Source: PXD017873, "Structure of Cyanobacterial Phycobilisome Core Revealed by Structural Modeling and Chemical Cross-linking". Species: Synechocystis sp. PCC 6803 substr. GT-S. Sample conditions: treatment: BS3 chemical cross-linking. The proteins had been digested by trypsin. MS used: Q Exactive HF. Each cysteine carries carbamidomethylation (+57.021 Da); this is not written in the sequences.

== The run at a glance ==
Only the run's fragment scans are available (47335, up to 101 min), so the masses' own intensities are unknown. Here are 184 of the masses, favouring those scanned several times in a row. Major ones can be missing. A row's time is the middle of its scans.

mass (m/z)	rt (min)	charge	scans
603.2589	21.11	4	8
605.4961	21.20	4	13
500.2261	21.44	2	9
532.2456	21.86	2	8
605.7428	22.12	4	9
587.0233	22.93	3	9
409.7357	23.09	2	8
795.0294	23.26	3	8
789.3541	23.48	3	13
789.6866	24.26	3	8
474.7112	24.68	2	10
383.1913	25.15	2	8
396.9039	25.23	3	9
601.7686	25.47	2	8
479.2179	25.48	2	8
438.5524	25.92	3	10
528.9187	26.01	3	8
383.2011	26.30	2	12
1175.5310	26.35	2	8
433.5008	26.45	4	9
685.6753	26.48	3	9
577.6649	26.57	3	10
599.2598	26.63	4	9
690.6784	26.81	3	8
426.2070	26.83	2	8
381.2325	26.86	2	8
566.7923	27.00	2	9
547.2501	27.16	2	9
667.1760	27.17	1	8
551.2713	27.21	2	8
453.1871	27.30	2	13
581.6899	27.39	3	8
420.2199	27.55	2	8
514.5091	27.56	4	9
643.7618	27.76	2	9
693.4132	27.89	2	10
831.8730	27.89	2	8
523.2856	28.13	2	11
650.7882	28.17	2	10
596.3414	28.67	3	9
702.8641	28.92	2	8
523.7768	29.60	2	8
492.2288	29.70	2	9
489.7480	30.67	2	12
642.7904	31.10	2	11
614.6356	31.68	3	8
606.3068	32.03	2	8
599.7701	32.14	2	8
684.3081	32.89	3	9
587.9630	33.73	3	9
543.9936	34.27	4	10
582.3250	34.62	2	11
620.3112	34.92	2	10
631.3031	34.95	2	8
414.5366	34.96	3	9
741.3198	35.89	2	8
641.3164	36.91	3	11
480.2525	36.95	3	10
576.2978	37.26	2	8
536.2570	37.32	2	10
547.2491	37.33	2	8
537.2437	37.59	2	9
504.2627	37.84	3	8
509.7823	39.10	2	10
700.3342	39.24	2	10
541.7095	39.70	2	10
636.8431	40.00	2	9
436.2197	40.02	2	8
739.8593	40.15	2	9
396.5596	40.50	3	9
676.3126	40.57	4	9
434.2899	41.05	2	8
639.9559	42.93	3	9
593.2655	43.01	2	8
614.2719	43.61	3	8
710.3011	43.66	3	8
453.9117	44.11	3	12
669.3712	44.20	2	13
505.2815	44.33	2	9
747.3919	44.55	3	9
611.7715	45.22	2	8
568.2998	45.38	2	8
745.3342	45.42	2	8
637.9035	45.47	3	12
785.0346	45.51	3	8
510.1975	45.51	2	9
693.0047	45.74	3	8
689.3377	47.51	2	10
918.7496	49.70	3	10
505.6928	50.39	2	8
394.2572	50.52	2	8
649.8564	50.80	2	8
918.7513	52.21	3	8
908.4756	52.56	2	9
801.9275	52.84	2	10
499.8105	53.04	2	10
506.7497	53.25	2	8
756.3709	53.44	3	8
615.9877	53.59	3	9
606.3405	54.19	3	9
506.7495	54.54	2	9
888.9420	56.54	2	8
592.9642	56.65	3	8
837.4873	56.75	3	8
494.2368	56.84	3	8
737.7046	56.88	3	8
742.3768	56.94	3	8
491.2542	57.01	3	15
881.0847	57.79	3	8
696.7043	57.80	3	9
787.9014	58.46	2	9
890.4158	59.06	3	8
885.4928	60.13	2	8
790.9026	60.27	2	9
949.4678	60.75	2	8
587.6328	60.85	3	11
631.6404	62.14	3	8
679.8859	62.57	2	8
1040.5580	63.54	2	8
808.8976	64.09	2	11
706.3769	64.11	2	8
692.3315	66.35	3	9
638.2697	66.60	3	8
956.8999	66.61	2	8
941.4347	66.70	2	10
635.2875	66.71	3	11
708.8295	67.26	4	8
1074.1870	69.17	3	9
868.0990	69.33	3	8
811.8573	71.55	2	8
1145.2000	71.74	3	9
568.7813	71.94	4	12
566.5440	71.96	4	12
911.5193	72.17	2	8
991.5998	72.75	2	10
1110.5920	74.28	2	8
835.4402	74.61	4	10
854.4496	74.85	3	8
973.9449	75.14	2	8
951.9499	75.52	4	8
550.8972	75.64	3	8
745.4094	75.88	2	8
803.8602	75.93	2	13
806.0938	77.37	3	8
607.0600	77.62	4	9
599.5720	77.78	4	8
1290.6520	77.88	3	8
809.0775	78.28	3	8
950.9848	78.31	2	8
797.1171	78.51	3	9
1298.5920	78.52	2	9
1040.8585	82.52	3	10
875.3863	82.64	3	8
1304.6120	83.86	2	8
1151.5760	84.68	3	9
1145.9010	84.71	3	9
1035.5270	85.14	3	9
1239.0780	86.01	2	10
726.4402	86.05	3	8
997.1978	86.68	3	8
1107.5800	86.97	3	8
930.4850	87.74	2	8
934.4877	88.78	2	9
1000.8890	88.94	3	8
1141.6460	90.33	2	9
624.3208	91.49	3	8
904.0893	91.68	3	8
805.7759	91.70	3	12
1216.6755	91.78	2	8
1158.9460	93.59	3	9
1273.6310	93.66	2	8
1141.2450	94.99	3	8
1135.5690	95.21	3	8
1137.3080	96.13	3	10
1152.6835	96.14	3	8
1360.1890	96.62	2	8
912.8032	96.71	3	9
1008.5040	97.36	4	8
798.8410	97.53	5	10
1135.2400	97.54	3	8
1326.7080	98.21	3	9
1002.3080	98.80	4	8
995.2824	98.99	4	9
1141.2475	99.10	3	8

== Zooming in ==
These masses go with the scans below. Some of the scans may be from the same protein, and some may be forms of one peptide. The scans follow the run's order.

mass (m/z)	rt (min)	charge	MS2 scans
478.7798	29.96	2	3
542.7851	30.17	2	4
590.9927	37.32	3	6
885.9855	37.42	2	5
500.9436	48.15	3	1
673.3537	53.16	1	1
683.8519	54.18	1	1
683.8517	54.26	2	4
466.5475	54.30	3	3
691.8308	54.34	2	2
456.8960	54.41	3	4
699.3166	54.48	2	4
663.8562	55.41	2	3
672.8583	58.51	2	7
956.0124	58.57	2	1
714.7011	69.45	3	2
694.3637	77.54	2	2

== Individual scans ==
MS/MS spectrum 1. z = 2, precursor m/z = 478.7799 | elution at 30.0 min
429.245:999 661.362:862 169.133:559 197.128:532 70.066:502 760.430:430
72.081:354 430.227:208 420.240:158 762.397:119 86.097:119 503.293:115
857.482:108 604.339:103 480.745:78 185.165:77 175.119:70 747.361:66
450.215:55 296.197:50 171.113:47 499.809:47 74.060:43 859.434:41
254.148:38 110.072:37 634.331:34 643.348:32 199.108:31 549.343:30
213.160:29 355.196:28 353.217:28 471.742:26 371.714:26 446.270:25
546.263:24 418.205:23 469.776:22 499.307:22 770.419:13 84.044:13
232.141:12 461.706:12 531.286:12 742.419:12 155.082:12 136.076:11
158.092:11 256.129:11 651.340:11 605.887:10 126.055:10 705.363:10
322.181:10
Annotated peaks:
| m/z | ion |
|---|---|
| 175.119 | y1 |
| 232.141 | y2 |
| 446.270 | y4 |
| 503.293 | y5 |
| 604.339 | y6 |
| 661.362 | y7 |
| 760.430 | y8 |
| 857.482 | y9 |
| 429.245 | y9^2 |
| 197.128 | b2 |
| 296.197 | b3 |
| 353.217 | b4 |
| 158.092 | y1-NH3 |
| 643.348 | y7-H2O |
| 322.181 | y7-H2O^2 |
| 742.419 | y8-H2O |
| 371.714 | y8-H2O^2 |
| 420.240 | y9-H2O^2 |
| 169.133 | a2 |
| 469.776 | parent-H2O^2 |
| 171.113 | int(LG) |
| 254.148 | int(PVG) |
| 355.196 | int(PVGT) |
| 70.066 | imm(P) |
| 72.081 | imm(V) |
| 74.060 | imm(T) |
| 86.097 | imm(L/I) |
Sequence: VPVGTGTLGR
Match probability: 0.99
Source protein: ATP synthase subunit beta (atpD, P26527)

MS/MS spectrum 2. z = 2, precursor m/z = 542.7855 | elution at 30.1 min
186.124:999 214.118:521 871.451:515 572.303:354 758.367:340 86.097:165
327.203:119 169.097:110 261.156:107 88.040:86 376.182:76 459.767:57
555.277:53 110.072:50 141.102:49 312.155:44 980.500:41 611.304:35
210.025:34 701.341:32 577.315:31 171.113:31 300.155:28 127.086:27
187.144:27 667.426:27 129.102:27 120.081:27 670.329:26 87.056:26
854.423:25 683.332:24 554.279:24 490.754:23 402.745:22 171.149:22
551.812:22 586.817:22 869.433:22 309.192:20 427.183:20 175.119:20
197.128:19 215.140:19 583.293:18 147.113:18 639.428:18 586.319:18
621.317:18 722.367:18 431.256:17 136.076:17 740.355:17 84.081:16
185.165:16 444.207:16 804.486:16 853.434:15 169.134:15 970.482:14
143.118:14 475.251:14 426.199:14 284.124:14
Annotated peaks:
| m/z | ion |
|---|---|
| 147.113 | y1 |
| 261.156 | y2 |
| 376.182 | y3 |
| 475.251 | y4 |
| 572.303 | y5 |
| 701.341 | y6 |
| 758.367 | y7 |
| 871.451 | y8 |
| 214.118 | b2 |
| 327.203 | b3 |
| 129.102 | y1-H2O |
| 555.277 | y5-NH3 |
| 683.332 | y6-H2O |
| 740.355 | y7-H2O |
| 853.434 | y8-H2O |
| 854.423 | y8-NH3 |
| 309.192 | b3-H2O |
| 87.056 | a1 |
| 186.124 | a2 |
| 143.118 | int(LG-CO) |
| 169.134 | int(PV-CO) |
| 171.113 | int(LG) |
| 197.128 | int(PV) |
| 284.124 | int(GEP) |
| 300.155 | int(LGE) |
| 312.155 | int(PVD) |
| 426.199 | int(PVDN) |
| 84.081 | imm(K-NH3) |
| 86.097 | imm(L/I) |
| 88.040 | imm(D) |
Sequence: NVLGEPVDNK
Match probability: 0.99
Source protein: ATP synthase subunit beta (atpD, P26527)

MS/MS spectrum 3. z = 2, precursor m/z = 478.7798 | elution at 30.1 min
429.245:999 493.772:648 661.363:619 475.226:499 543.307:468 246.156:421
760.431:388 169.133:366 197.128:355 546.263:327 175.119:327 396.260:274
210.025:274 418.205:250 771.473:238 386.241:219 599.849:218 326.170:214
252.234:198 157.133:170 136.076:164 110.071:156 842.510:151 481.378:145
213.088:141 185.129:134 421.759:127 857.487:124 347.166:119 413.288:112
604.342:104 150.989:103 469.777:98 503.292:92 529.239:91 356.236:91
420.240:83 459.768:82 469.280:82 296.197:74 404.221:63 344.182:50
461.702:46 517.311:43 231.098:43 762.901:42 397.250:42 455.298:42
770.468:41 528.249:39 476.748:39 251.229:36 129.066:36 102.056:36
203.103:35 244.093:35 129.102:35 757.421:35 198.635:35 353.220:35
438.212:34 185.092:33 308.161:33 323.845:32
The same precursor as scan 1 and at about the same time. The peaks in common include that scan's b4, y1, y5, y6, y7, y8, y9 and y9^2.
Annotated peaks:
| m/z | ion |
|---|---|
| 175.119 | y1 |
| 503.292 | y5 |
| 604.342 | y6 |
| 661.363 | y7 |
| 760.431 | y8 |
| 857.487 | y9 |
| 429.245 | y9^2 |
| 197.128 | b2 |
| 296.197 | b3 |
| 353.220 | b4 |
| 420.240 | y9-H2O^2 |
| 169.133 | a2 |
| 469.777 | parent-H2O^2 |
Sequence: VPVGTGTLGR
Match probability: 0.99
Source protein: ATP synthase subunit beta (atpD, P26527)

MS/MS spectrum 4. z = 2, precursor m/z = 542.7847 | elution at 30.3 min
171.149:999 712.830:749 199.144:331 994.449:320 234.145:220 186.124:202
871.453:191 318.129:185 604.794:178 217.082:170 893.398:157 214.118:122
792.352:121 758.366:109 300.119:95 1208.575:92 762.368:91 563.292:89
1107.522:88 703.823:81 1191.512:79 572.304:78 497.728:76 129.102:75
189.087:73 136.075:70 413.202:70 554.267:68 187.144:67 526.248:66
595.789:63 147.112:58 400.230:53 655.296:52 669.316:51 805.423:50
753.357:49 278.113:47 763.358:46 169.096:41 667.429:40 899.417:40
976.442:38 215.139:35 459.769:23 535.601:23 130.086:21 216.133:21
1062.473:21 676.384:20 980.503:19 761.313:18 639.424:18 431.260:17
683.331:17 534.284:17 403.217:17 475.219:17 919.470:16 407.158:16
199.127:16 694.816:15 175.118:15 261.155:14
Same precursor as scan 2 and at about the same time. Shared peaks include that scan's b2, y1, y2, y5, y7 and y8.
Annotated peaks:
| m/z | ion |
|---|---|
| 147.112 | y1 |
| 261.155 | y2 |
| 572.304 | y5 |
| 758.366 | y7 |
| 871.453 | y8 |
| 214.118 | b2 |
| 129.102 | y1-H2O |
| 130.086 | y1-NH3 |
| 683.331 | y6-H2O |
| 186.124 | a2 |
Sequence: NVLGEPVDNK
Match probability: 0.85
Source protein: ATP synthase subunit beta (atpD, P26527)

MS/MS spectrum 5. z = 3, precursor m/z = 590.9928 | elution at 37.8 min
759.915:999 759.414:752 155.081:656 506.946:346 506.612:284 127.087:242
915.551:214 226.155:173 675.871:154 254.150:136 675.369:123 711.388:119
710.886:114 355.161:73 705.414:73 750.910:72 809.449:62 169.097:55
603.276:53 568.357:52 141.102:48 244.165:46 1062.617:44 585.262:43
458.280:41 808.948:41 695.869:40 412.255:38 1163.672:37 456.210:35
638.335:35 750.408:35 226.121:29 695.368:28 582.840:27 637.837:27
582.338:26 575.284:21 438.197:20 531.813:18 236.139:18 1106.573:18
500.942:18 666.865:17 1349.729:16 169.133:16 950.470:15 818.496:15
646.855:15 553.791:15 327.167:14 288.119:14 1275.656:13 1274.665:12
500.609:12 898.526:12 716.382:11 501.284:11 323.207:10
Annotated peaks:
| m/z | ion |
|---|---|
| 244.165 | y2 |
| 412.255 | y4 |
| 568.357 | y5 |
| 705.414 | y6 |
| 818.496 | y7 |
| 915.551 | y8 |
| 458.280 | y8^2 |
| 1062.617 | y9 |
| 531.813 | y9^2 |
| 1163.672 | y10 |
| 582.338 | y10^2 |
| 646.855 | y11^2 |
| 1349.729 | y12 |
| 675.369 | y12^2 |
| 710.886 | y13^2 |
| 759.414 | y14^2 |
| 506.612 | y14^3 |
| 808.948 | y15^2 |
| 155.081 | b2 |
| 254.150 | b3 |
| 898.526 | y8-NH3 |
| 750.408 | y14-H2O^2 |
| 236.139 | b3-H2O |
| 127.087 | a2 |
| 226.155 | a3 |
| 141.102 | int(PA-CO) |
| 169.097 | int(PA) |
| 288.119 | int(GET) |
| 355.161 | int(PAGE) |
| 456.210 | int(PAGET) |
| 603.276 | int(PAGETF) |
| 506.946 | y14^3 M+1 |
| 582.840 | y10^2 M+1 |
| 675.871 | y12^2 M+1 |
| 711.388 | y13^2 M+1 |
| 759.915 | y14^2 M+1 |
| 809.449 | y15^2 M+1 |
Sequence: GPVPAGETFPIHRPAPK
Match probability: 0.99
Source protein: ATP synthase subunit beta (atpD, P26527)

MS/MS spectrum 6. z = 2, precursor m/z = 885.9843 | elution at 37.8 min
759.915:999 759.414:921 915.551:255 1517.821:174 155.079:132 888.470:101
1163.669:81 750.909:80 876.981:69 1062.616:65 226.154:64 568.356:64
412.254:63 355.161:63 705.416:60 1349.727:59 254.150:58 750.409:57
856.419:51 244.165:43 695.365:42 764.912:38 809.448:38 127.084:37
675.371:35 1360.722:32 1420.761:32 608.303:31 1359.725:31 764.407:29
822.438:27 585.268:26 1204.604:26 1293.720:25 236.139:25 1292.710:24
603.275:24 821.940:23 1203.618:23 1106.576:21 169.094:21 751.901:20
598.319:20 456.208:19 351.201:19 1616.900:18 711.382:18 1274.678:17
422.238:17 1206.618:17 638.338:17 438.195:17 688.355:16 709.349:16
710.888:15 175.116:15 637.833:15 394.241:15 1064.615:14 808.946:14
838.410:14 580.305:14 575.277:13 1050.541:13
The same neutral mass as scan 5, in a different charge state and at about the same time. The peaks in common include that scan's y8, y9, y10, y12, y12^2, y13^2, y14^2 and y15^2.
Annotated peaks:
| m/z | ion |
|---|---|
| 244.165 | y2 |
| 412.254 | y4 |
| 568.356 | y5 |
| 705.416 | y6 |
| 915.551 | y8 |
| 1062.616 | y9 |
| 1163.669 | y10 |
| 1292.710 | y11 |
| 1349.727 | y12 |
| 675.371 | y12^2 |
| 1420.761 | y13 |
| 710.888 | y13^2 |
| 1517.821 | y14 |
| 759.414 | y14^2 |
| 1616.900 | y15 |
| 808.946 | y15^2 |
| 155.079 | b2 |
| 254.150 | b3 |
| 351.201 | b4 |
| 422.238 | b5 |
| 608.303 | b7 |
| 709.349 | b8 |
| 856.419 | b9 |
| 1203.618 | b12 |
| 1359.725 | b13 |
| 764.407 | b15^2 |
| 394.241 | y4-H2O |
| 638.338 | y11-NH3^2 |
| 750.409 | y14-H2O^2 |
| 750.909 | y14-NH3^2 |
| 236.139 | b3-H2O |
| 838.410 | b9-H2O |
| 127.084 | a2 |
| 226.154 | a3 |
| 580.305 | a7 |
| 876.981 | parent-H2O^2 |
| 355.161 | int(PAGE) |
| 456.208 | int(PAGET) |
| 603.275 | int(PAGETF) |
| 759.915 | y14^2 M+1 |
| 764.912 | b15^2 M+1 |
| 1293.720 | y11 M+1 |
| 1360.722 | b13 M+1 |
Sequence: GPVPAGETFPIHRPAPK
Match probability: 0.99
Source protein: ATP synthase subunit beta (atpD, P26527)

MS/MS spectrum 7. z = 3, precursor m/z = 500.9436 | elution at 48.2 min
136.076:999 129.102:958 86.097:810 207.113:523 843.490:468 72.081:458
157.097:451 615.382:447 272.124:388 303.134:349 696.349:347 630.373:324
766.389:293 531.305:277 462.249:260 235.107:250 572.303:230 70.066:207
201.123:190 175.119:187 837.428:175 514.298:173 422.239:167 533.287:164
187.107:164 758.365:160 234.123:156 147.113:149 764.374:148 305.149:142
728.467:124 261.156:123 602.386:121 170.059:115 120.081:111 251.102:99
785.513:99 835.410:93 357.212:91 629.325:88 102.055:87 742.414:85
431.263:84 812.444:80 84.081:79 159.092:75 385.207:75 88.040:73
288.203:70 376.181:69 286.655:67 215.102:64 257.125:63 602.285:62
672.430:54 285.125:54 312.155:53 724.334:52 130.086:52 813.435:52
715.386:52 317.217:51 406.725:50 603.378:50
Relative to scan 2, this peptide measures about 416.25 Da heavier. Recurring here: that scan's y1, y2, y3, y5 and y7. Shifted by that mass: that scan's b2 to 630.373 (b5 here).
Annotated peaks:
| m/z | ion |
|---|---|
| 147.113 | y1 |
| 261.156 | y2 |
| 376.181 | y3 |
| 572.303 | y5 |
| 286.655 | y5^2 |
| 758.365 | y7 |
| 531.305 | b4 |
| 630.373 | b5 |
| 129.102 | y1-H2O |
| 130.086 | y1-NH3 |
| 312.155 | int(PVD) |
| 70.066 | imm(P) |
| 72.081 | imm(V) |
| 84.081 | imm(K-NH3) |
| 86.097 | imm(L/I) |
| 88.040 | imm(D) |
| 102.055 | imm(E) |
| 120.081 | imm(F) |
Sequence: RIFNVLGEPVDNK
Match probability: 0.95
Source protein: ATP synthase subunit beta (atpD, P26527)

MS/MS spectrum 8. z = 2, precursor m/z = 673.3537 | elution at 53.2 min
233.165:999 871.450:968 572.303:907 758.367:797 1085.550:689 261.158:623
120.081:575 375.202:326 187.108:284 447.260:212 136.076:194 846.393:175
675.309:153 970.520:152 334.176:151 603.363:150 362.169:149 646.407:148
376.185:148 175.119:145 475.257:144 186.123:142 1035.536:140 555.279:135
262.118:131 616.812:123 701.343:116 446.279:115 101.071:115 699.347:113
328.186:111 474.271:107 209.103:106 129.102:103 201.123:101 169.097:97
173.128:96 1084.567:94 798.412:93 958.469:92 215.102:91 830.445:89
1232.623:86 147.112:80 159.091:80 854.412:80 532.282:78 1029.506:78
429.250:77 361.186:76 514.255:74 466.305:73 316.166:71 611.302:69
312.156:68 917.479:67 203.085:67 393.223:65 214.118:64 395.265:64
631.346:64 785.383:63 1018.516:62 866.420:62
Compared with scan 7, the neutral mass is about 155.12 Da lighter. Shared peaks include that scan's y1, y5 and y7. Shifted by that mass: scan 7's b4 to 376.185 (b3 here), b5 to 475.257 (b4 here).
Annotated peaks:
| m/z | ion |
|---|---|
| 147.112 | y1 |
| 572.303 | y5 |
| 701.343 | y6 |
| 758.367 | y7 |
| 1232.623 | y11 |
| 616.812 | y11^2 |
| 261.158 | b2 |
| 376.185 | b3 |
| 475.257 | b4 |
| 871.450 | b8 |
| 970.520 | b9 |
| 1085.550 | b10 |
| 129.102 | y1-H2O |
| 555.279 | y5-NH3 |
| 854.412 | y8-NH3 |
| 233.165 | a2 |
| 447.260 | a4 |
| 187.108 | int(N[Deamidated]V-CO) |
| 215.102 | int(N[Deamidated]V) |
| 312.156 | int(PVD) |
| 328.186 | int(N[Deamidated]VL) |
| 362.169 | int(FN[Deamidated]V) |
| 120.081 | imm(F) |
Sequence: IFN[Deamidated]VLGEPVDNK
Match probability: 0.90
Source protein: ATP synthase subunit beta (atpD, P26527)

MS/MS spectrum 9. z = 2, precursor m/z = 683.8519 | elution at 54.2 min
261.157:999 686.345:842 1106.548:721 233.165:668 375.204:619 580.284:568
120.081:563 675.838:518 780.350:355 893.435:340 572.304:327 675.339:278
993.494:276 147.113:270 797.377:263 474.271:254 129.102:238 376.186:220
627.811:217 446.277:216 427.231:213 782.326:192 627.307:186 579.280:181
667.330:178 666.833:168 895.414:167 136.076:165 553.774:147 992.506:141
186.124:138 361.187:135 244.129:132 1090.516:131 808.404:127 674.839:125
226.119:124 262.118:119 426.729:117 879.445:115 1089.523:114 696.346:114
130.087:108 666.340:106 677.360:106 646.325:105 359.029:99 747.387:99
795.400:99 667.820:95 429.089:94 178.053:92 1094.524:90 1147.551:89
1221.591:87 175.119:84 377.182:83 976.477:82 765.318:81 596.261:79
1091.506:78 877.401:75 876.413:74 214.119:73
Compared with scan 8, this peptide measures about 21.00 Da heavier. Recurring here: scan 8's b2, y1 and y5. Moved by the same mass, divided by the ion's charge: that scan's b10 to 1106.548, y11^2 to 627.307.
Annotated peaks:
| m/z | ion |
|---|---|
| 147.113 | y1 |
| 376.186 | y3 |
| 572.304 | y5 |
| 780.350 | y7 |
| 893.435 | y8 |
| 992.506 | y9 |
| 553.774 | y10^2 |
| 627.307 | y11^2 |
| 261.157 | b2 |
| 375.204 | b3 |
| 474.271 | b4 |
| 795.400 | b7 |
| 1106.548 | b10 |
| 129.102 | y1-H2O |
| 130.087 | y1-NH3 |
| 244.129 | y2-NH3 |
| 876.413 | y8-NH3 |
| 1089.523 | b10-NH3 |
| 233.165 | a2 |
| 446.277 | a4 |
| 675.339 | parent-NH3^2 |
| 186.124 | int(NV-CO) |
| 214.119 | int(NV) |
| 262.118 | int(FN) |
| 361.187 | int(FNV) |
| 120.081 | imm(F) |
| 627.811 | y11^2 M+1 |
Sequence: IFNVLGEPVDNK plus a sodium ion in place of a proton (+21.982 Da), site not determined
Match probability: 0.90
Source protein: ATP synthase subunit beta (atpD, P26527)

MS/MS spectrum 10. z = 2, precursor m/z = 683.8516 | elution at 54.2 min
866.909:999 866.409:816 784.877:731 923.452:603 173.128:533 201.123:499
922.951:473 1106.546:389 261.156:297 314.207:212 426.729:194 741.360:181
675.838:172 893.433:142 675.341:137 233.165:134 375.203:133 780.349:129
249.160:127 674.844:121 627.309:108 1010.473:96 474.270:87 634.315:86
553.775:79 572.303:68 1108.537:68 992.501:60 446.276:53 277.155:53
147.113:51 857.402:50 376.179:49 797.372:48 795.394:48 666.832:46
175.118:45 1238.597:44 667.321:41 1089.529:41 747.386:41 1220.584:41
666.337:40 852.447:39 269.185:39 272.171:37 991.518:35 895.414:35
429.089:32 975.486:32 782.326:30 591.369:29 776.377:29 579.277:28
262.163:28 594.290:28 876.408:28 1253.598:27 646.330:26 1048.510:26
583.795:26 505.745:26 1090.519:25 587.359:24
The same precursor as scan 9 and at about the same time. The peaks in common include that scan's y1, y3, y5, y7, y8, y9, y10^2 and y11^2.
Annotated peaks:
| m/z | ion |
|---|---|
| 147.113 | y1 |
| 376.179 | y3 |
| 572.303 | y5 |
| 780.349 | y7 |
| 893.433 | y8 |
| 992.501 | y9 |
| 553.775 | y10^2 |
| 1253.598 | y11 |
| 627.309 | y11^2 |
| 261.156 | b2 |
| 375.203 | b3 |
| 474.270 | b4 |
| 587.359 | b5 |
| 795.394 | b7 |
| 991.518 | b9 |
| 1106.546 | b10 |
| 1220.584 | b11 |
| 876.408 | y8-NH3 |
| 975.486 | y9-NH3 |
| 1089.529 | b10-NH3 |
| 233.165 | a2 |
| 446.276 | a4 |
| 674.844 | parent-H2O^2 |
| 675.341 | parent-NH3^2 |
| 675.838 | parent-NH3^2 M+1 |
Sequence: IFNVLGEPVDNK and a sodium ion in place of a proton (+21.982 Da), position not fixed by the fragments
Match probability: 0.90
Source protein: ATP synthase subunit beta (atpD, P26527)

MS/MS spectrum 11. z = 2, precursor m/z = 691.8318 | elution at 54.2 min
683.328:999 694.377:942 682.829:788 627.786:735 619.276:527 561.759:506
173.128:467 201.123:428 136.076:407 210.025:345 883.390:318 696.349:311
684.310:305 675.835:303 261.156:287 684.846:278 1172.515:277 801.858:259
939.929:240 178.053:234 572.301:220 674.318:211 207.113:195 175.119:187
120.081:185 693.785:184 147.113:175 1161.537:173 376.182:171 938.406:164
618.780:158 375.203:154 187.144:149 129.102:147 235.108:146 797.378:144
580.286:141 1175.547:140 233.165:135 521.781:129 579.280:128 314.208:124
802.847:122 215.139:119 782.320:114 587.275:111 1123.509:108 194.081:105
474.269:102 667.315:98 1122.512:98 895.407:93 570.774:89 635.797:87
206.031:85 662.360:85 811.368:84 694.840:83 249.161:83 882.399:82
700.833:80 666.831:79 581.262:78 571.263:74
Compared with scan 9, this peptide measures about 15.96 Da heavier. The peaks in common include scan 9's b2, b3, b4, y1, y3 and y5. Shifted by that mass, divided by the ion's charge: scan 9's b7 to 811.368, b10 to 1122.512, y10^2 to 561.759.
Annotated peaks:
| m/z | ion |
|---|---|
| 147.113 | y1 |
| 376.182 | y3 |
| 572.301 | y5 |
| 561.759 | y10^2 |
| 261.156 | b2 |
| 375.203 | b3 |
| 474.269 | b4 |
| 811.368 | b7 |
| 1122.512 | b10 |
| 129.102 | y1-H2O |
| 233.165 | a2 |
| 682.829 | parent-H2O^2 |
| 683.328 | parent-NH3^2 |
| 120.081 | imm(F) |
| 1123.509 | b10 M+1 |
Sequence: IFNVLGEPVDNK and a calcium ion in place of two protons (+37.947 Da), position not fixed by the fragments
Match probability: 0.90
Source protein: ATP synthase subunit beta (atpD, P26527)

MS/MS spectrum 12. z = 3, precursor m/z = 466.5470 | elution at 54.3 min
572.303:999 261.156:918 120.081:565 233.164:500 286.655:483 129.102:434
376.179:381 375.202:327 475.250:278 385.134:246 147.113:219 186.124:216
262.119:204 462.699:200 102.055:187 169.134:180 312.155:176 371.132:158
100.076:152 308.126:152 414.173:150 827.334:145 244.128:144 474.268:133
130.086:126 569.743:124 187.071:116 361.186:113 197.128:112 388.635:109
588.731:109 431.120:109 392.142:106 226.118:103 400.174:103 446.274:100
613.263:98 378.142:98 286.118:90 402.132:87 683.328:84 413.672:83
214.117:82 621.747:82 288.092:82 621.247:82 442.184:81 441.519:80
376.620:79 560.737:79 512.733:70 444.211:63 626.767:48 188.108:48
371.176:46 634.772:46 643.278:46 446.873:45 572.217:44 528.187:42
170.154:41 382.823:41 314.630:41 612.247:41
Compared with scan 11, this peptide measures about 14.97 Da heavier. The peaks in common include scan 11's b2, b3, b4, y1, y3 and y5.
Annotated peaks:
| m/z | ion |
|---|---|
| 147.113 | y1 |
| 376.179 | y3 |
| 475.250 | y4 |
| 572.303 | y5 |
| 286.655 | y5^2 |
| 261.156 | b2 |
| 375.202 | b3 |
| 474.268 | b4 |
| 129.102 | y1-H2O |
| 130.086 | y1-NH3 |
| 244.128 | y2-NH3 |
| 233.164 | a2 |
| 446.274 | a4 |
| 169.134 | int(PV-CO) |
| 186.124 | int(NV-CO) |
| 197.128 | int(PV) |
| 214.117 | int(NV) |
| 262.119 | int(FN) |
| 312.155 | int(PVD) |
| 361.186 | int(FNV) |
| 120.081 | imm(F) |
Sequence: IFNVLGEPVDNK plus an iron(III) ion in place of three protons (+52.911 Da), site not determined
Match probability: 0.90
Source protein: ATP synthase subunit beta (atpD, P26527)

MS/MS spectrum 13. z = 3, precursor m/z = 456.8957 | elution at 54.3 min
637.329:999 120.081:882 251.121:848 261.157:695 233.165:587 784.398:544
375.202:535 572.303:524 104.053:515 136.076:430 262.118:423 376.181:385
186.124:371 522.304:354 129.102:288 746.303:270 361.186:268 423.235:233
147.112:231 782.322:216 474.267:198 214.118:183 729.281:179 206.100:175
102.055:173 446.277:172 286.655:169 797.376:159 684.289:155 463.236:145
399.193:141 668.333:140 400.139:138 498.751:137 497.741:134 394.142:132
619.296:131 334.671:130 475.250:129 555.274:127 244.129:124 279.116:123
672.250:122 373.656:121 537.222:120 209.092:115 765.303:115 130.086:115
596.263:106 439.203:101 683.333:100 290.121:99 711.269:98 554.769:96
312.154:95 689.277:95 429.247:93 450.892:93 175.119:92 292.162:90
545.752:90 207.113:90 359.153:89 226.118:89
Relative to scan 9, the neutral mass is about 1.98 Da heavier. Shared peaks include that scan's b2, b3, b4, y1, y3 and y5. Moved by the same mass, divided by the ion's charge: that scan's b7 to 797.376, y7 to 782.322, y10^2 to 554.769.
Annotated peaks:
| m/z | ion |
|---|---|
| 147.112 | y1 |
| 376.181 | y3 |
| 475.250 | y4 |
| 572.303 | y5 |
| 286.655 | y5^2 |
| 782.322 | y7 |
| 497.741 | y9^2 |
| 554.769 | y10^2 |
| 261.157 | b2 |
| 375.202 | b3 |
| 474.267 | b4 |
| 797.376 | b7 |
| 129.102 | y1-H2O |
| 130.086 | y1-NH3 |
| 244.129 | y2-NH3 |
| 359.153 | y3-NH3 |
| 555.274 | y5-NH3 |
| 765.303 | y7-NH3 |
| 439.203 | y8-H2O^2 |
| 545.752 | y10-H2O^2 |
| 619.296 | y11-H2O^2 |
| 233.165 | a2 |
| 446.277 | a4 |
| 450.892 | parent-H2O^3 |
| 312.154 | int(PVD) |
| 361.186 | int(FNV) |
| 120.081 | imm(F) |
Sequence: IFNVLGEPVDNK with an aluminium ion in place of three protons (+23.958 Da) (unlocalised)
Match probability: 0.90
Source protein: ATP synthase subunit beta (atpD, P26527)

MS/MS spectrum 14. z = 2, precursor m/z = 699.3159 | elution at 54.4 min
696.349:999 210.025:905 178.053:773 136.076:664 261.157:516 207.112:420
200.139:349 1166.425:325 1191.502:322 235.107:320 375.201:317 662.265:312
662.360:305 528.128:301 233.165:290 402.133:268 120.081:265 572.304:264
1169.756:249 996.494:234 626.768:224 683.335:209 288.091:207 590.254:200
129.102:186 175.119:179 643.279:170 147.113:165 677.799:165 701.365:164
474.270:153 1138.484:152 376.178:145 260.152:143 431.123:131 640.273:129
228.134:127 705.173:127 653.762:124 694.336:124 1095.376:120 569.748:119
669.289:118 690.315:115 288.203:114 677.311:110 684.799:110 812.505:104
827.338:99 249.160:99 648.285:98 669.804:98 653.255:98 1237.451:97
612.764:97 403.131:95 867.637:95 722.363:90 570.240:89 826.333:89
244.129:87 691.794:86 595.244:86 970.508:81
The same neutral mass as scan 12, in a different charge state and at about the same time. Recurring here: scan 12's b2, b3, b4, y1, y3 and y5.
Annotated peaks:
| m/z | ion |
|---|---|
| 147.113 | y1 |
| 376.178 | y3 |
| 572.304 | y5 |
| 261.157 | b2 |
| 375.201 | b3 |
| 474.270 | b4 |
| 826.333 | b7 |
| 129.102 | y1-H2O |
| 244.129 | y2-NH3 |
| 233.165 | a2 |
| 690.315 | parent-H2O^2 |
| 120.081 | imm(F) |
Sequence: IFNVLGEPVDNK + an iron(III) ion in place of three protons (+52.911 Da) (site open)
Match probability: 0.90
Source protein: ATP synthase subunit beta (atpD, P26527)

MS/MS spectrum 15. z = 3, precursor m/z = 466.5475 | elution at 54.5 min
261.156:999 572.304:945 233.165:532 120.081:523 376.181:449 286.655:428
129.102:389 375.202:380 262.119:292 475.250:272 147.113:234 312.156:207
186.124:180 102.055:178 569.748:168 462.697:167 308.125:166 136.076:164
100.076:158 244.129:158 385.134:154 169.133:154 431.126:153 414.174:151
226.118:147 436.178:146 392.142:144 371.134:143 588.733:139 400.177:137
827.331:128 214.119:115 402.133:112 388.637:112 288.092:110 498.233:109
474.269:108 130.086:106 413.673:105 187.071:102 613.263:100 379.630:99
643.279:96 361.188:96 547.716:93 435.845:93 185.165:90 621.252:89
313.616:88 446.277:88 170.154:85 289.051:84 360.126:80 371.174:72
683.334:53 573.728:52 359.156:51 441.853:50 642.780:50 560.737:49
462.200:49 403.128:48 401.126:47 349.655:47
Same precursor as scan 12 and at about the same time. The peaks in common include scan 12's b2, b3, b4, y1, y3, y4, y5 and y5^2.
Annotated peaks:
| m/z | ion |
|---|---|
| 147.113 | y1 |
| 376.181 | y3 |
| 475.250 | y4 |
| 572.304 | y5 |
| 286.655 | y5^2 |
| 642.780 | y11^2 |
| 261.156 | b2 |
| 375.202 | b3 |
| 474.269 | b4 |
| 129.102 | y1-H2O |
| 130.086 | y1-NH3 |
| 244.129 | y2-NH3 |
| 359.156 | y3-NH3 |
| 233.165 | a2 |
| 446.277 | a4 |
| 186.124 | int(NV-CO) |
| 214.119 | int(NV) |
| 262.119 | int(FN) |
| 312.156 | int(PVD) |
| 361.188 | int(FNV) |
| 120.081 | imm(F) |
Sequence: IFNVLGEPVDNK with an iron(III) ion in place of three protons (+52.911 Da); the site is not settled
Match probability: 0.90
Source protein: ATP synthase subunit beta (atpD, P26527)

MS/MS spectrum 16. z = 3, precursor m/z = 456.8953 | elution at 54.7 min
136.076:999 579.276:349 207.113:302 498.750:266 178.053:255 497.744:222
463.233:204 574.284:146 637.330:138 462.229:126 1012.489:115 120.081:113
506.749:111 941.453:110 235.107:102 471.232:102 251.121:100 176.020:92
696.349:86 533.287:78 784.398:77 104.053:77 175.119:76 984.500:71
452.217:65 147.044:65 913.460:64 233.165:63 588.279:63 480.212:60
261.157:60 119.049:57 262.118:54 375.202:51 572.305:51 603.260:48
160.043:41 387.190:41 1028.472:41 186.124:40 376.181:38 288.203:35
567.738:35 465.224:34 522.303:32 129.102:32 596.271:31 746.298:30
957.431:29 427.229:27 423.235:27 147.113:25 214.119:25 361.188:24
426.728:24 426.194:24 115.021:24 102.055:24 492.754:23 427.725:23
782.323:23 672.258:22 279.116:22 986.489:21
Annotated peaks:
| m/z | ion |
|---|---|
| 147.113 | y1 |
| 376.181 | y3 |
| 572.305 | y5 |
| 782.323 | y7 |
| 497.744 | y9^2 |
| 261.157 | b2 |
| 375.202 | b3 |
| 129.102 | y1-H2O |
| 233.165 | a2 |
| 120.081 | imm(F) |
Sequence: IFNVLGEPVDNK + an aluminium ion in place of three protons (+23.958 Da) (site open)
Match probability: 0.40
Source protein: ATP synthase subunit beta (atpD, P26527), if the peptide is right

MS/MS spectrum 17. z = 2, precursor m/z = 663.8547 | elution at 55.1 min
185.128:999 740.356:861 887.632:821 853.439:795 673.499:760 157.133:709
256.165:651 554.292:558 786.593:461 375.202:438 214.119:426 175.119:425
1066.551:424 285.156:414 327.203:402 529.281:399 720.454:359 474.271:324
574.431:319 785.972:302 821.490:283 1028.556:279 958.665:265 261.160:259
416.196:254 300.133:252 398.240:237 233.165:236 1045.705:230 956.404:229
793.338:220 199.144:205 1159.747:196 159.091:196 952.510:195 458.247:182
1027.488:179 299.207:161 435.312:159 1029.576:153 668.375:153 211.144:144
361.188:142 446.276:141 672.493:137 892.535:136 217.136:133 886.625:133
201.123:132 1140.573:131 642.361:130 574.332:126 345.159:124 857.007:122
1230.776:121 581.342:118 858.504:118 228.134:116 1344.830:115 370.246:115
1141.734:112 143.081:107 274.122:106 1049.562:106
Relative to scan 10, this peptide measures about 39.99 Da lighter. The peaks in common include that scan's b2, b3 and b4. Shifted by that mass: scan 10's b10 to 1066.551, y7 to 740.356, y8 to 853.439, y9 to 952.510.
Annotated peaks:
| m/z | ion |
|---|---|
| 554.292 | y5 |
| 740.356 | y7 |
| 853.439 | y8 |
| 952.510 | y9 |
| 261.160 | b2 |
| 375.202 | b3 |
| 474.271 | b4 |
| 1066.551 | b10 |
| 233.165 | a2 |
| 446.276 | a4 |
| 327.203 | int(NVL) |
| 361.188 | int(FNV) |
Sequence: IFNVLGEPVD[Dehydrated]NK
Match probability: 0.80
Source protein: ATP synthase subunit beta (atpD, P26527), if the peptide is right

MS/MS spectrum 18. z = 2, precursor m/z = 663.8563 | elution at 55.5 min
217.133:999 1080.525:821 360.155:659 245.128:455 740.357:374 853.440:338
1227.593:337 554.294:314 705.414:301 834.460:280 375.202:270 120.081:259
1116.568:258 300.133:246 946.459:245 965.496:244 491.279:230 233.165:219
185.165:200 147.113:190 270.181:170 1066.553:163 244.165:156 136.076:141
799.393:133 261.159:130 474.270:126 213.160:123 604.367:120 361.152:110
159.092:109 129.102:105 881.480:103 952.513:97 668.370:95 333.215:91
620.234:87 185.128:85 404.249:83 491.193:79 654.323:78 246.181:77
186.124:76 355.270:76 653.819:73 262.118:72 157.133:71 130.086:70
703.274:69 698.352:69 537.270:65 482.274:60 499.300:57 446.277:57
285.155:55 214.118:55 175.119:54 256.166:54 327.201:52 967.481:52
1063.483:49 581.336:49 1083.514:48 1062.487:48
Compared with scan 8, the neutral mass is about 18.99 Da lighter. Shared peaks include scan 8's b2 and y1. Shifted by that mass: scan 8's b10 to 1066.553.
Annotated peaks:
| m/z | ion |
|---|---|
| 147.113 | y1 |
| 554.294 | y5 |
| 740.357 | y7 |
| 853.440 | y8 |
| 952.513 | y9 |
| 261.159 | b2 |
| 375.202 | b3 |
| 474.270 | b4 |
| 1066.553 | b10 |
| 129.102 | y1-H2O |
| 130.086 | y1-NH3 |
| 537.270 | y5-NH3 |
| 233.165 | a2 |
| 446.277 | a4 |
| 270.181 | int(VLG) |
| 327.201 | int(NVL) |
| 120.081 | imm(F) |
Sequence: IFNVLGEPVD[Dehydrated]NK
Match probability: 0.80
Source protein: ATP synthase subunit beta (atpD, P26527), if the peptide is right

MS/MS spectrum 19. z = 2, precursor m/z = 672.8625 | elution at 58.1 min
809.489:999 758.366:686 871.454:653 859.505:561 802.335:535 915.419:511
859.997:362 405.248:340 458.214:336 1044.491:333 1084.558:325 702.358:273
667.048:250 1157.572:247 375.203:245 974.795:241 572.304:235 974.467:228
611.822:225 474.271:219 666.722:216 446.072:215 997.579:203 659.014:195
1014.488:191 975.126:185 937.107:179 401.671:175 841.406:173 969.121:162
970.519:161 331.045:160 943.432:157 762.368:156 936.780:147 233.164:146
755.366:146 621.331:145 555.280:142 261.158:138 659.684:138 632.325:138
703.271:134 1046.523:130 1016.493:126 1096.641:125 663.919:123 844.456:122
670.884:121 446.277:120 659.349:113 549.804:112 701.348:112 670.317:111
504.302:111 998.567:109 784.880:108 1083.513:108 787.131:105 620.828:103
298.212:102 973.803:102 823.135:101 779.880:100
Compared with scan 8, this peptide measures about 0.98 Da lighter. Recurring here: that scan's b2, y5, y6 and y7. Moved by the same mass: scan 8's b3 to 375.203, b4 to 474.271, b10 to 1084.558.
Annotated peaks:
| m/z | ion |
|---|---|
| 572.304 | y5 |
| 701.348 | y6 |
| 758.366 | y7 |
| 871.454 | y8 |
| 970.519 | y9 |
| 261.158 | b2 |
| 375.203 | b3 |
| 474.271 | b4 |
| 1084.558 | b10 |
| 555.280 | y5-NH3 |
| 233.164 | a2 |
| 446.277 | a4 |
Sequence: IFNVLGEPVDNK
Match probability: 0.99
Source protein: ATP synthase subunit beta (atpD, P26527)

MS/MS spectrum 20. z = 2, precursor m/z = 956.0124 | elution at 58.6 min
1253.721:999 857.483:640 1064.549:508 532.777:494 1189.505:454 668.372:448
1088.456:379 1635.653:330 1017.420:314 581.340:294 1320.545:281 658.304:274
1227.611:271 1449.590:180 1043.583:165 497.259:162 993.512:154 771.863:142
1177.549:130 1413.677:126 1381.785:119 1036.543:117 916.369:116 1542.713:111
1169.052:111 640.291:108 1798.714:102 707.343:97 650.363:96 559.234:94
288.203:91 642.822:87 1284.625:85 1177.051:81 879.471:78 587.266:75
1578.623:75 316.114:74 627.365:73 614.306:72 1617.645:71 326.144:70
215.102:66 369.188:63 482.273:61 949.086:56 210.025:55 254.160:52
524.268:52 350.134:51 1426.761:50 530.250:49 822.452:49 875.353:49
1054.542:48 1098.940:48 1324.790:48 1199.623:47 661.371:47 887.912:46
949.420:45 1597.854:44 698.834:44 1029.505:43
Annotated peaks:
| m/z | ion |
|---|---|
| 857.483 | y9 |
| 1043.583 | y11 |
| 1253.721 | y13 |
| 627.365 | y13^2 |
| 1381.785 | y15 |
| 1597.854 | y17 |
| 215.102 | b2 |
| 530.250 | b5 |
| 587.266 | b6 |
| 658.304 | b7 |
| 1054.542 | b11 |
| 640.291 | b7-H2O |
Sequence: DVVDTGAPISVPVGTGTLGR
Match probability: 0.90
Source protein: ATP synthase subunit beta (atpD, P26527)

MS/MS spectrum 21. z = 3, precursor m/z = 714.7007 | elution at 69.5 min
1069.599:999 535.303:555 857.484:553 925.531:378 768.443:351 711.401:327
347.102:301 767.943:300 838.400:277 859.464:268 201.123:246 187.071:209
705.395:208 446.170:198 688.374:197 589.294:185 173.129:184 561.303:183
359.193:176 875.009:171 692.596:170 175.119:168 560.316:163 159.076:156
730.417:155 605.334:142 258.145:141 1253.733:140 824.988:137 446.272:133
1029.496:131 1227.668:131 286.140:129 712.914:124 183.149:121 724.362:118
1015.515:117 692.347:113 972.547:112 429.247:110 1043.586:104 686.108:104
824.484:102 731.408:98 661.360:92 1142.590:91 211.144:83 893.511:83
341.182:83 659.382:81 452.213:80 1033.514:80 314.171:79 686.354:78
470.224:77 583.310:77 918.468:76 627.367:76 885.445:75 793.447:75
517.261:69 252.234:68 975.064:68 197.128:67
Annotated peaks:
| m/z | ion |
|---|---|
| 175.119 | y1 |
| 446.272 | y4 |
| 661.360 | y7 |
| 857.484 | y9 |
| 429.247 | y9^2 |
| 1043.586 | y11 |
| 627.367 | y13^2 |
| 347.102 | b3 |
| 446.170 | b4 |
Sequence: [Carbamyl]-GMDVVDTGAPISVPVGTGTLGR
Match probability: 0.35
Source protein: ATP synthase subunit beta (atpD, P26527), if the peptide is right

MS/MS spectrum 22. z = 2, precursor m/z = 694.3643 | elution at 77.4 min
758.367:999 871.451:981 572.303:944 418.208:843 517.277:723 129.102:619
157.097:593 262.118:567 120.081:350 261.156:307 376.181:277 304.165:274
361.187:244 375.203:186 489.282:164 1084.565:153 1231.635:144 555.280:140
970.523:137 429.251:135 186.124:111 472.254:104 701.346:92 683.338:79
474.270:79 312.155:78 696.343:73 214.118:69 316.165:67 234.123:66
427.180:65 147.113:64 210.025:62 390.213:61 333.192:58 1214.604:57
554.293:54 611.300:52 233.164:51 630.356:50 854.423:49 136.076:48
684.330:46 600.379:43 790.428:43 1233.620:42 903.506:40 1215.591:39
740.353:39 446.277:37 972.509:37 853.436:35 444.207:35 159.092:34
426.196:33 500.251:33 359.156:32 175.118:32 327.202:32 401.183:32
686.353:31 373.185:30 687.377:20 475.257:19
Compared with scan 19, the neutral mass is about 43.00 Da heavier. Recurring here: scan 19's y5, y6, y7, y8 and y9. Shifted by that mass: that scan's b2 to 304.165, b3 to 418.208, b4 to 517.277.
Annotated peaks:
| m/z | ion |
|---|---|
| 147.113 | y1 |
| 261.156 | y2 |
| 376.181 | y3 |
| 475.257 | y4 |
| 572.303 | y5 |
| 701.346 | y6 |
| 758.367 | y7 |
| 871.451 | y8 |
| 970.523 | y9 |
| 1084.565 | y10 |
| 1231.635 | y11 |
| 157.097 | b1 |
| 304.165 | b2 |
| 418.208 | b3 |
| 517.277 | b4 |
| 630.356 | b5 |
| 687.377 | b6 |
| 359.156 | y3-NH3 |
| 554.293 | y5-H2O |
| 555.280 | y5-NH3 |
| 683.338 | y6-H2O |
| 740.353 | y7-H2O |
| 853.436 | y8-H2O |
| 854.423 | y8-NH3 |
| 1214.604 | y11-NH3 |
| 401.183 | b3-NH3 |
| 500.251 | b4-NH3 |
| 129.102 | a1 |
| 390.213 | a3 |
| 489.282 | a4 |
| 186.124 | int(NV-CO) |
| 214.118 | int(NV) |
| 234.123 | int(FN-CO) |
| 262.118 | int(FN) |
| 312.155 | int(PVD) |
| 327.202 | int(NVL) |
| 361.187 | int(FNV) |
| 426.196 | int(PVDN) |
| 474.270 | int(FNVL) |
| 120.081 | imm(F) |
Sequence: [Carbamyl]-IFNVLGEPVDNK
Match probability: 0.90
Source protein: ATP synthase subunit beta (atpD, P26527)

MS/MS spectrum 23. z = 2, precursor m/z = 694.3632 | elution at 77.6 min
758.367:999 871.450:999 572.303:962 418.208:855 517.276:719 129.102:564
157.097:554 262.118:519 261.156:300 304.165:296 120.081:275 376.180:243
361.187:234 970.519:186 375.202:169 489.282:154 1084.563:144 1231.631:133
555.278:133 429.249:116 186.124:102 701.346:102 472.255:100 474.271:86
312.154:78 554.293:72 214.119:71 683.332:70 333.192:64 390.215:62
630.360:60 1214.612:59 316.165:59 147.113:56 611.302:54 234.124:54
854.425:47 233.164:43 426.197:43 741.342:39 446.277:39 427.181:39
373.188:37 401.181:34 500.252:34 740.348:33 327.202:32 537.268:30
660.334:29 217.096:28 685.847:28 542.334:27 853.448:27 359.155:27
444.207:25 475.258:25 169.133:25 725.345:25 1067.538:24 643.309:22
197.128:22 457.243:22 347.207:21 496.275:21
The same precursor as scan 22 and at about the same time. Recurring here: scan 22's y3, y5, y6, y7, y8, y9, y10 and y11.
Annotated peaks:
| m/z | ion |
|---|---|
| 147.113 | y1 |
| 261.156 | y2 |
| 376.180 | y3 |
| 572.303 | y5 |
| 701.346 | y6 |
| 758.367 | y7 |
| 871.450 | y8 |
| 970.519 | y9 |
| 1084.563 | y10 |
| 1231.631 | y11 |
| 157.097 | b1 |
| 304.165 | b2 |
| 418.208 | b3 |
| 517.276 | b4 |
| 630.360 | b5 |
| 359.155 | y3-NH3 |
| 457.243 | y4-H2O |
| 554.293 | y5-H2O |
| 555.278 | y5-NH3 |
| 683.332 | y6-H2O |
| 741.342 | y7-NH3 |
| 853.448 | y8-H2O |
| 854.425 | y8-NH3 |
| 1067.538 | y10-NH3 |
| 1214.612 | y11-NH3 |
| 401.181 | b3-NH3 |
| 500.252 | b4-NH3 |
| 129.102 | a1 |
| 390.215 | a3 |
| 489.282 | a4 |
| 685.847 | parent-NH3^2 |
| 169.133 | int(PV-CO) |
| 186.124 | int(NV-CO) |
| 197.128 | int(PV) |
| 214.119 | int(NV) |
| 234.124 | int(FN-CO) |
| 262.118 | int(FN) |
| 312.154 | int(PVD) |
| 327.202 | int(NVL) |
| 361.187 | int(FNV) |
| 426.197 | int(PVDN) |
| 474.271 | int(FNVL) |
| 120.081 | imm(F) |
Sequence: [Carbamyl]-IFNVLGEPVDNK
Match probability: 0.90
Source protein: ATP synthase subunit beta (atpD, P26527)

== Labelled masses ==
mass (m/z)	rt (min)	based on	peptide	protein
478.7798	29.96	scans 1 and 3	VPVGTGTLGR	atpD
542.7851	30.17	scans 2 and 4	NVLGEPVDNK	atpD
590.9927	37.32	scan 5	GPVPAGETFPIHRPAPK	atpD
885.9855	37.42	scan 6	GPVPAGETFPIHRPAPK	atpD
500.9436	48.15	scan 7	RIFNVLGEPVDNK	atpD
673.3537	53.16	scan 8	IFN[Deamidated]VLGEPVDNK	atpD
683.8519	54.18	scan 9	IFNVLGEPVDNK + a sodium ion in place of a proton (+21.982 Da) (site open)	atpD
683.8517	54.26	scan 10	IFNVLGEPVDNK, carrying a sodium ion in place of a proton (+21.982 Da) at an undetermined site	atpD
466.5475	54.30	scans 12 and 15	IFNVLGEPVDNK with an iron(III) ion in place of three protons (+52.911 Da) (unlocalised)	atpD
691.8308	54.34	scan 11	IFNVLGEPVDNK with a calcium ion in place of two protons (+37.947 Da) (unlocalised)	atpD
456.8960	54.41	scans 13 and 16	IFNVLGEPVDNK plus an aluminium ion in place of three protons (+23.958 Da), site not determined	atpD
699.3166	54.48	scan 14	IFNVLGEPVDNK with an iron(III) ion in place of three protons (+52.911 Da) (unlocalised)	atpD
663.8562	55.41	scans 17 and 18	IFNVLGEPVD[Dehydrated]NK (uncertain)	atpD, if the peptide is right
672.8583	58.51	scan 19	IFNVLGEPVDNK	atpD
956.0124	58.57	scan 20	DVVDTGAPISVPVGTGTLGR	atpD
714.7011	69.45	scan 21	[Carbamyl]-GMDVVDTGAPISVPVGTGTLGR (only a guess)	atpD, if the peptide is right
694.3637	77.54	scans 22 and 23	[Carbamyl]-IFNVLGEPVDNK	atpD

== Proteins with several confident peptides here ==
- Scans 1, 2, 3, 4, 5, 6, 7, 8, 9, 10, 11, 12, 13, 14, 15, 19, 20, 22 and 23: 6 peptides of ATP synthase subunit beta (atpD, P26527). These scans cover residues 80-128 of its 483 residues. Scans 16, 17, 18 and 21 may belong here too.